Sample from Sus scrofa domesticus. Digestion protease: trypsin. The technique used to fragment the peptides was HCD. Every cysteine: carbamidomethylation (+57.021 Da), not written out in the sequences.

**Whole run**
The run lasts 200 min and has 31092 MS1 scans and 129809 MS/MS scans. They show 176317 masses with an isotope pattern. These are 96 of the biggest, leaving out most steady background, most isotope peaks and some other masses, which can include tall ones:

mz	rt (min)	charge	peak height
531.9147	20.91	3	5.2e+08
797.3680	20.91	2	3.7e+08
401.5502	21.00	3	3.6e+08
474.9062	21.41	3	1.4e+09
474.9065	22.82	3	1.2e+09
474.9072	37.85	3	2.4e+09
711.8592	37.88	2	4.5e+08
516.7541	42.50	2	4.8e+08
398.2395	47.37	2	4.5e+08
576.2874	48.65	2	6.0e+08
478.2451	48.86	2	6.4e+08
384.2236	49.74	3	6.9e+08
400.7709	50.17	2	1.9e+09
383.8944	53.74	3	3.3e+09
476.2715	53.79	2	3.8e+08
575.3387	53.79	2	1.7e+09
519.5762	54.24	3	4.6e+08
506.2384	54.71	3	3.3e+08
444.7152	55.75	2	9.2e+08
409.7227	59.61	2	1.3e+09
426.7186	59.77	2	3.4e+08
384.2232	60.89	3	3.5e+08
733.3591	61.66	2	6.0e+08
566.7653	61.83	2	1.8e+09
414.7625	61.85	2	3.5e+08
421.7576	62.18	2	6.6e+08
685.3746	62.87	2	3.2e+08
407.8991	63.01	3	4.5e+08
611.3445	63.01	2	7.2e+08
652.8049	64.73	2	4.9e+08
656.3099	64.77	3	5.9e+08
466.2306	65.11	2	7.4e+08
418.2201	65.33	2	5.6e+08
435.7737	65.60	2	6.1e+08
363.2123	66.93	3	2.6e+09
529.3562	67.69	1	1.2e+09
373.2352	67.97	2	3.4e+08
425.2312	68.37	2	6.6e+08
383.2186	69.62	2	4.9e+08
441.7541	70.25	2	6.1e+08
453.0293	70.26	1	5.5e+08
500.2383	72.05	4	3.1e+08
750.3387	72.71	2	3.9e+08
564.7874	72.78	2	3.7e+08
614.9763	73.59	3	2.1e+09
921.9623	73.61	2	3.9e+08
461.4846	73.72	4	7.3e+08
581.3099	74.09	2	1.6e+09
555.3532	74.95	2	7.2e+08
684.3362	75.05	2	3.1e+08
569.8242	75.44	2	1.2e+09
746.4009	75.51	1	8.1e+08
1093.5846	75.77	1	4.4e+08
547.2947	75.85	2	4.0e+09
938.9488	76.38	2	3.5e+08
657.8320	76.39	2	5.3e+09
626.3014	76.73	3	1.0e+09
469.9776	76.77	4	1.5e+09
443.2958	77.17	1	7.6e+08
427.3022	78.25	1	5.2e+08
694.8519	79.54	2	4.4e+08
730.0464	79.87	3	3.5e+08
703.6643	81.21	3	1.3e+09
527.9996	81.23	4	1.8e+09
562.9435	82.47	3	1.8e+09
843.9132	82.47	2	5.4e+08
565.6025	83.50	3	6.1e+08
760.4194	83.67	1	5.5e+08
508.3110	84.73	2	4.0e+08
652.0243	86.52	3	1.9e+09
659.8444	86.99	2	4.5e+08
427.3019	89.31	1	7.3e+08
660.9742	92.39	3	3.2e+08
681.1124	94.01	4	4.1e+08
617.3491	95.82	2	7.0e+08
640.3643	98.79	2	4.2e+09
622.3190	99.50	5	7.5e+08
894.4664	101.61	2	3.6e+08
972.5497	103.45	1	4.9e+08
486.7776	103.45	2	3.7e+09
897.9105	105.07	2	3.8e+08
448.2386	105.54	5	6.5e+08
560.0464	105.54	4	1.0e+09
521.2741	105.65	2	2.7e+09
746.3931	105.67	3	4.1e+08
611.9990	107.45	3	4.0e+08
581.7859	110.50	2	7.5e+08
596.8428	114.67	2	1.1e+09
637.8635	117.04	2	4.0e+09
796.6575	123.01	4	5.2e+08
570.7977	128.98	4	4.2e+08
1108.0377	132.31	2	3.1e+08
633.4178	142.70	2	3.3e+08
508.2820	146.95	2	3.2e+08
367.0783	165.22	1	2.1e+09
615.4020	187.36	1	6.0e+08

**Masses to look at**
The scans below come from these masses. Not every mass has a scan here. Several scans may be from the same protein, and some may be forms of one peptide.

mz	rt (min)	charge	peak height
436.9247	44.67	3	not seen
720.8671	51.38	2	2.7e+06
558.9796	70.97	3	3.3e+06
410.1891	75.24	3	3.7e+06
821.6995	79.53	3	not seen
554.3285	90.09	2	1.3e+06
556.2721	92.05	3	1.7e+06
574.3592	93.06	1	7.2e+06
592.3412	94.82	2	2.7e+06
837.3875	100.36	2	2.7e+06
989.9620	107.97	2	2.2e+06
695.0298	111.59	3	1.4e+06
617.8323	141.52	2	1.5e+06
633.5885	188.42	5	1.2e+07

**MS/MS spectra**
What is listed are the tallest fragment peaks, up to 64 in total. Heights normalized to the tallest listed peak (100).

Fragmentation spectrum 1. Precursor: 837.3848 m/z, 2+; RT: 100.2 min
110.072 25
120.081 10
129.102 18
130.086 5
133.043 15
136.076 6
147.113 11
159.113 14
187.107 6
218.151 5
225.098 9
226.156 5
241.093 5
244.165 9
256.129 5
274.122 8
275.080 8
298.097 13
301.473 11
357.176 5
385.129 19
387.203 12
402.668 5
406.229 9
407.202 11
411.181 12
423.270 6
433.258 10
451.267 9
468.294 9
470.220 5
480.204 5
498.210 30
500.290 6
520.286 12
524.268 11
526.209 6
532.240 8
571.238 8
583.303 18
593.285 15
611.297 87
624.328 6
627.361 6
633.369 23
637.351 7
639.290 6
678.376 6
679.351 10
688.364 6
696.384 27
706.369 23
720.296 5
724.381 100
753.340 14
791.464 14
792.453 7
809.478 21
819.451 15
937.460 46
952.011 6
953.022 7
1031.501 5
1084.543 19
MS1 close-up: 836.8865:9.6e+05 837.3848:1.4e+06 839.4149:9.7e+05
Leading candidate: GGCGSGLFPDTFASTAK selected as M+1
Est. probability: 90%
Peak annotations:
y(9)	937.460
y(10)	1084.543
y(1)-H2O	129.102
immonium C(cam)	133.043
y(1)	147.113
immonium F	120.081
y(4)	406.229
b(7)-H2O	571.238
b(3)	275.080
y(6)	624.328
y(1)-NH3	130.086
y(2)	218.151

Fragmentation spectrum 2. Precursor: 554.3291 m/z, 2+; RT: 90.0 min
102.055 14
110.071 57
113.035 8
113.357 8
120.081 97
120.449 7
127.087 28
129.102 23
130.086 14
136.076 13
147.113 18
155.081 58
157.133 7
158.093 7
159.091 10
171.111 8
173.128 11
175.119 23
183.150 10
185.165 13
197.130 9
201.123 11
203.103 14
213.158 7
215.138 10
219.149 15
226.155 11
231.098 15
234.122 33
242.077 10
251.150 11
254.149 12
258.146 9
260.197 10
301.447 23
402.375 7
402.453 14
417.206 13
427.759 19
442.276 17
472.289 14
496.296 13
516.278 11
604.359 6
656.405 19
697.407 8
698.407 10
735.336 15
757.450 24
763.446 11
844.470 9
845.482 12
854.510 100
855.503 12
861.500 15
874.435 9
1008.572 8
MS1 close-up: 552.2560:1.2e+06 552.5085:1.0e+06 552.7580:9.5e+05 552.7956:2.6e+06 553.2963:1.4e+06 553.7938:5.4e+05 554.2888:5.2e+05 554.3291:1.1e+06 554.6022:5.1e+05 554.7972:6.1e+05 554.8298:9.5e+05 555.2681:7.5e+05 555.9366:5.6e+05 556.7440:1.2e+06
Leading candidate: GPVPTTLPGLR
Est. probability: 99%
Peak annotations:
y(8)	854.510
b(2)	155.081
a(2)	127.087
y(7)	757.450
y(1)	175.119
y(6)	656.405
y(8)²⁺	427.759
y(4)	442.276
b(3)	254.149
a(3)	226.155
y(1)-NH3	158.093

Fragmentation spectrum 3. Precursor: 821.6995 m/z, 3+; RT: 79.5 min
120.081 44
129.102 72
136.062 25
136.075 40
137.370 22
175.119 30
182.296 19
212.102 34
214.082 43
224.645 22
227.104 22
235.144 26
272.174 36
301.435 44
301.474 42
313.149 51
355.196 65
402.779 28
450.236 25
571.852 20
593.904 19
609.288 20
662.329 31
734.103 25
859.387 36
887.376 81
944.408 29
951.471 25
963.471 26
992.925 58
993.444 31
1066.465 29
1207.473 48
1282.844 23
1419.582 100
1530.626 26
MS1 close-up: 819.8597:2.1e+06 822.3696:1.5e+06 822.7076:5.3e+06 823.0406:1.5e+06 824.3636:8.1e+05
Leading candidate: GSSVFPNPEKPDGEDEDVQMER selected as M+1
Est. probability: 90%
Peak annotations:
y(12)	1419.582
y(15)²⁺	887.376
int PEK	355.196
y(17)²⁺	992.925
b(4)-H2O	313.149
y(10)	1207.473
immonium F	120.081
b(3)-H2O	214.082
int PN	212.102
y(5)	662.329
y(1)	175.119
y(18)²⁺	1066.465
y(16)²⁺	944.408
y(13)-NH3	1530.626
int PE	227.104

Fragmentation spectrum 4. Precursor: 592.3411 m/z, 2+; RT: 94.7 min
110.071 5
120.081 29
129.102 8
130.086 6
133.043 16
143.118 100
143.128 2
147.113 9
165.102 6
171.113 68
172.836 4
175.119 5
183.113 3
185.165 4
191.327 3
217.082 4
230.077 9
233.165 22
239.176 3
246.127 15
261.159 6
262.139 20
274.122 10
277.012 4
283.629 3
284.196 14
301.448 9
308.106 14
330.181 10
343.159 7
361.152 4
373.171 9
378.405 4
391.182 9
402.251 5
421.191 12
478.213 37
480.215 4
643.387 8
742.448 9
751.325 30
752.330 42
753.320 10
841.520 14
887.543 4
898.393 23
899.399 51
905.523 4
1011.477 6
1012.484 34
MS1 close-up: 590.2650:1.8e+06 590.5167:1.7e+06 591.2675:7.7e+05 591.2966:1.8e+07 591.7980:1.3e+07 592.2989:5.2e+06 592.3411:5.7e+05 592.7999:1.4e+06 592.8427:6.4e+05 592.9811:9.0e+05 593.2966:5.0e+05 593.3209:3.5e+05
Leading candidate: NDIVVLQLNR
Est. probability: 90%
Peak annotations:
y(7)	841.520
y(6)	742.448
b(2)	230.077
y(5)	643.387
b(3)	343.159
y(3)	402.251
y(1)	175.119

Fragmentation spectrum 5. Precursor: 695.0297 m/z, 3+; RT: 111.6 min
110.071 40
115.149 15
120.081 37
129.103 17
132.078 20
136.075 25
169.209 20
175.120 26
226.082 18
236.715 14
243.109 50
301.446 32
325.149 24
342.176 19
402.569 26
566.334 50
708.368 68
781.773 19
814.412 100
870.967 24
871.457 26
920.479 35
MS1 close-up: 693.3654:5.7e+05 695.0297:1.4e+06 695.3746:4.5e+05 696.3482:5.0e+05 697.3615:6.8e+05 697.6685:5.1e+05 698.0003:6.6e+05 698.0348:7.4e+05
Leading candidate: NQVIPDLQAAGWSELRER selected as M+1
Est. probability: 90%
Peak annotations:
y(14)²⁺	814.412
y(12)²⁺	708.368
b(2)	243.109
y(16)²⁺	920.479
y(1)	175.120
y(15)²⁺	870.967
b(3)-NH3	325.149
b(3)	342.176
b(2)-NH3	226.082

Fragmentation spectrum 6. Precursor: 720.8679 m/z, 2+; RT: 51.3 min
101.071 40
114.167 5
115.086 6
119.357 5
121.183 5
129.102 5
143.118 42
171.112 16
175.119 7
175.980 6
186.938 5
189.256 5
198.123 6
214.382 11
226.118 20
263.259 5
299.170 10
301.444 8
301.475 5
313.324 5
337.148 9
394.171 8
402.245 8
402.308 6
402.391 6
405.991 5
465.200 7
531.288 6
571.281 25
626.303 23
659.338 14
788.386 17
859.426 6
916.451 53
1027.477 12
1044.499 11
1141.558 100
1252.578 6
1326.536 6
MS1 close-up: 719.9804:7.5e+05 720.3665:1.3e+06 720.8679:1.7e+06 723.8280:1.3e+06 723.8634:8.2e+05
Leading candidate: GIQPQGAEQEVQR selected as M+1
Est. probability: 99%
Peak annotations:
y(10)	1141.558
y(8)	916.451
a(2)	143.118
immonium Q	101.071
y(10)²⁺	571.281
y(11)-H2O²⁺	626.303
int QP	226.118
y(6)	788.386
b(2)	171.112
y(5)	659.338
y(9)-NH3	1027.477
y(9)	1044.499
b(3)	299.170
y(3)	402.245
y(1)	175.119
y(11)-NH3	1252.578
y(7)	859.426
int QP-CO	198.123
y(4)	531.288

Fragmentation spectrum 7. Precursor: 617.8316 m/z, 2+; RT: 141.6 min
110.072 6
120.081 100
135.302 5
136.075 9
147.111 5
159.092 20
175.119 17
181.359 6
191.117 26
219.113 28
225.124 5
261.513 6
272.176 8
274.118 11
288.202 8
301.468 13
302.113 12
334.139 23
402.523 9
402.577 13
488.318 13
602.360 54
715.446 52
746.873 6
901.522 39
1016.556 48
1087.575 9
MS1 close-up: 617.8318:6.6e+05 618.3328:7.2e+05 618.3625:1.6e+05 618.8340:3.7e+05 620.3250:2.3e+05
Leading candidate: FADWINSIIR
Est. probability: 99%
Peak annotations:
immonium F	120.081
y(5)	602.360
y(6)	715.446
y(8)	1016.556
y(7)	901.522
b(2)	219.113
a(2)	191.117
b(3)	334.139
immonium W	159.092
y(1)	175.119
y(4)	488.318
int DW	302.113
int DW-CO	274.118
y(9)	1087.575
y(2)	288.202

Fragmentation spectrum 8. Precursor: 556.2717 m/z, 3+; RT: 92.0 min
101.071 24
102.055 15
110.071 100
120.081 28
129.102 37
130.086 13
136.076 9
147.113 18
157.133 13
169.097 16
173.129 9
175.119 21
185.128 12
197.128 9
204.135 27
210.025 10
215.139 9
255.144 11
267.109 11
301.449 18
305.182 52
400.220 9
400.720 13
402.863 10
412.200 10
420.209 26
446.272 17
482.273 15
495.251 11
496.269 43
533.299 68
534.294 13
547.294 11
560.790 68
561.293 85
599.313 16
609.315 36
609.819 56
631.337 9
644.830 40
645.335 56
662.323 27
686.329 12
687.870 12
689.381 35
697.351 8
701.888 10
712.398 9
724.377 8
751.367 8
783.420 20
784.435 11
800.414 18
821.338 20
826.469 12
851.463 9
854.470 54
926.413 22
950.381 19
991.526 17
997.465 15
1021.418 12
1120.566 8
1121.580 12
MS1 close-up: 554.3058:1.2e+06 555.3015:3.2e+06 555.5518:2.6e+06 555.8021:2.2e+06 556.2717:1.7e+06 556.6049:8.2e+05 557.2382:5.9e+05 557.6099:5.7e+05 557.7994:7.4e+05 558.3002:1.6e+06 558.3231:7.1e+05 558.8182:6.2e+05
Leading candidate: DRFSAEDEALSSIAR
Est. probability: 90%
Peak annotations:
y(5)	533.299
immonium F	120.081
y(1)	175.119
b(7)	821.338
b(8)	950.381
y(4)	446.272
immonium E	102.055
b(9)	1021.418
Probable second peptide in the scan: RLEAELAAHEPAIQGVLDTGK, charge 4, m/z 555.30; its peaks: y(1) 147.113, y(2) 204.135, y(3) 305.182, y(4) 420.209, b(5) 599.313, y(7) 689.381, b(6) 712.398, b(8) 854.470, b(9) 991.526, b(10) 1120.566

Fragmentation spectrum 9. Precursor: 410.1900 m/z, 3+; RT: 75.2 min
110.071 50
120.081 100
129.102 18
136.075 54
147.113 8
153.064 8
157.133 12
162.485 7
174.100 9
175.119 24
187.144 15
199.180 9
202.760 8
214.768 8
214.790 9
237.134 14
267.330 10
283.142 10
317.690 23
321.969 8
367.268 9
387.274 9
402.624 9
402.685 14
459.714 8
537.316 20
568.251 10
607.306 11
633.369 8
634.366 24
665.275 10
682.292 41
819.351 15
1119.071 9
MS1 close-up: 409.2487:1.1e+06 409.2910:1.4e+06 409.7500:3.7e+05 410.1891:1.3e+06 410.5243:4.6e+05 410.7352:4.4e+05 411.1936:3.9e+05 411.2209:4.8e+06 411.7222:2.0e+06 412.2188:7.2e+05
Leading candidate: FYVHNDMFR
Est. probability: 95%
Peak annotations:
immonium F	120.081
immonium Y	136.075
immonium H	110.071
y(5)	682.292
y(1)	175.119
y(6)	819.351
int VH	237.134
y(4)	568.251
a(2)	283.142
y(7)²⁺	459.714

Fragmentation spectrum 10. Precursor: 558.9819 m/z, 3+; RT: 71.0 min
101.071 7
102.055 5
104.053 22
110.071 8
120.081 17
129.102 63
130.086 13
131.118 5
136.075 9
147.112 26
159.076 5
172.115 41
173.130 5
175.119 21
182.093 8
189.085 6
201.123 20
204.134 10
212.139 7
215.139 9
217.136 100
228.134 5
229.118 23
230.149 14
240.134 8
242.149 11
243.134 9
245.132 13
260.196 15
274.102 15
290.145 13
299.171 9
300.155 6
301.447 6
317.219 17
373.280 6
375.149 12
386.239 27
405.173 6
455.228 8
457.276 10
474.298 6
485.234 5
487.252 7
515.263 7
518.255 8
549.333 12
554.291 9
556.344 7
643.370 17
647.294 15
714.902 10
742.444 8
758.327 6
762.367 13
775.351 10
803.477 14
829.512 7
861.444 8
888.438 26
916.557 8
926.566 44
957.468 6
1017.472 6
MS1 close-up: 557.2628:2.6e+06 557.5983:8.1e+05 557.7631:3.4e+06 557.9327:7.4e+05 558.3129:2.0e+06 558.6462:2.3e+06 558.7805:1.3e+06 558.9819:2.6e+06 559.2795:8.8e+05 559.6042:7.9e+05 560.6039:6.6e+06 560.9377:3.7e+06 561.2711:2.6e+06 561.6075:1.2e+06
Leading candidate: MITGDTKPTAGQVLLK selected as M+2
Est. probability: 90%
Peak annotations:
a(2)	217.136
y(1)-H2O	129.102
y(9)	926.566
y(1)	147.112
immonium M	104.053
int TGD	274.102
y(2)	260.196
y(1)-NH3	130.086
b(2)	245.132
int TGDT	375.149
y(14)²⁺	714.902
int PTAGQV	554.291
y(8)	829.512
immonium Q	101.071
y(3)	373.280
Probable second peptide in the scan: KTEQFQVAVSVAPAAK, charge 3, m/z 558.65; its peaks: b(2) 230.149, y(4) 386.239, y(5) 457.276, b(4) 487.252, y(6) 556.344, y(8) 742.444, b(7) 861.444

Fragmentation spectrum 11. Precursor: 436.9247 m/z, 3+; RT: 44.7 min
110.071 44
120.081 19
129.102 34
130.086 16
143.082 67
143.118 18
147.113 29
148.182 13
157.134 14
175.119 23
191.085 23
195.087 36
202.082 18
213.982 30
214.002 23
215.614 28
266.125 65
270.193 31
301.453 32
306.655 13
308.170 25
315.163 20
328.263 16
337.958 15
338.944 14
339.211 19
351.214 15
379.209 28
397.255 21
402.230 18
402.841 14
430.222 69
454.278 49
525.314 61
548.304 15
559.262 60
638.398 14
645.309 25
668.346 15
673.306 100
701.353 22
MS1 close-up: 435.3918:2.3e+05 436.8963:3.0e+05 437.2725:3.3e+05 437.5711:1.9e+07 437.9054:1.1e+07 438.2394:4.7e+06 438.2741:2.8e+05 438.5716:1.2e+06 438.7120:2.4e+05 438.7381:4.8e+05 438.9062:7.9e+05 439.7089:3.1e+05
Leading candidate: LRCIGAIQHLK
Est. probability: 99%
Peak annotations:
b(3)	430.222
y(4)	525.314
immonium H	110.071
y(1)-H2O	129.102
b(2)	270.193
y(1)	147.113
b(3)²⁺	215.614
int IQH	379.209
y(3)	397.255
a(3)	402.230
y(1)-NH3	130.086
y(5)	638.398

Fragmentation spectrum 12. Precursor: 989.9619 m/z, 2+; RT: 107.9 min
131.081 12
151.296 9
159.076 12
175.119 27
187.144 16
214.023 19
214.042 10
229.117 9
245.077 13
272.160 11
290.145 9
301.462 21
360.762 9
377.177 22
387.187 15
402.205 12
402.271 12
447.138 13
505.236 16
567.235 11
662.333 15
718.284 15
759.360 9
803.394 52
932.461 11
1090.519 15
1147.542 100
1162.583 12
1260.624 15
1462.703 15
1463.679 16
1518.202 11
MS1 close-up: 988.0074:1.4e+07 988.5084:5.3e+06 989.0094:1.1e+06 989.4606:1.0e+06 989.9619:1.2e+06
Leading candidate: SAIDESDIGTWGQLQSDR selected as M+1
Est. probability: 99%
Peak annotations:
y(10)	1147.542
y(7)	803.394
y(1)	175.119
y(3)	377.177
y(4)	505.236
b(7)	718.284
y(11)	1260.624
y(9)	1090.519
b(4)	387.187
y(13)	1462.703
int DE	245.077
int DESD	447.138
a(2)	131.081
b(2)	159.076
b(3)	272.160
y(2)	290.145
int ID	229.117

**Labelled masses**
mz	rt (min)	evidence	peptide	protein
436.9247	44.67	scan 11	LRCIGAIQHLK	ATP-binding cassette sub-family A member 9 isoform X1 (A0A480IVM8)
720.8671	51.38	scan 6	GIQPQGAEQEVQR selected as M+1	ATP-binding cassette sub-family A member 9 isoform X1 (A0A480IVM8)
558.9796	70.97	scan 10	MITGDTKPTAGQVLLK selected as M+2	ATP-binding cassette sub-family A member 9 isoform X1 (A0A480IVM8)
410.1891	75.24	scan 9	FYVHNDMFR	G3BP2
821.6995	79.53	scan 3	GSSVFPNPEKPDGEDEDVQMER selected as M+1	ATP-binding cassette sub-family A member 9 isoform X1 (A0A480IVM8)
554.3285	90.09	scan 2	GPVPTTLPGLR	TNS2
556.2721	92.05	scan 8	DRFSAEDEALSSIAR	LRRFIP2
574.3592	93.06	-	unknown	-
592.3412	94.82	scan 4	NDIVVLQLNR	ELANE
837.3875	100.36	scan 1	GGCGSGLFPDTFASTAK selected as M+1	ELANE
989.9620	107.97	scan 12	SAIDESDIGTWGQLQSDR selected as M+1	ATP-binding cassette sub-family A member 9 isoform X1 (A0A480IVM8)
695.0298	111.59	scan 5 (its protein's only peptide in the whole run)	NQVIPDLQAAGWSELRER selected as M+1	4a-hydroxytetrahydrobiopterin dehydratase (A0A8D1VG16) (rests on one peptide)
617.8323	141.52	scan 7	FADWINSIIR	ELANE
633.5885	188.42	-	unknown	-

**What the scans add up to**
- Scans 1, 4 and 7: 3 peptides of Elastase, neutrophil expressed (ELANE, A0A8D1C199). These scans cover residues 116-125 and 221-247 of its 271 residues.
- Scans 3, 6, 10, 11 and 12: 5 peptides of ATP-binding cassette sub-family A member 9 isoform X1 (A0A480IVM8). These scans cover residues 588-600, 795-812, 1244-1265, 1338-1353 and 1499-1509 of its 1624 residues.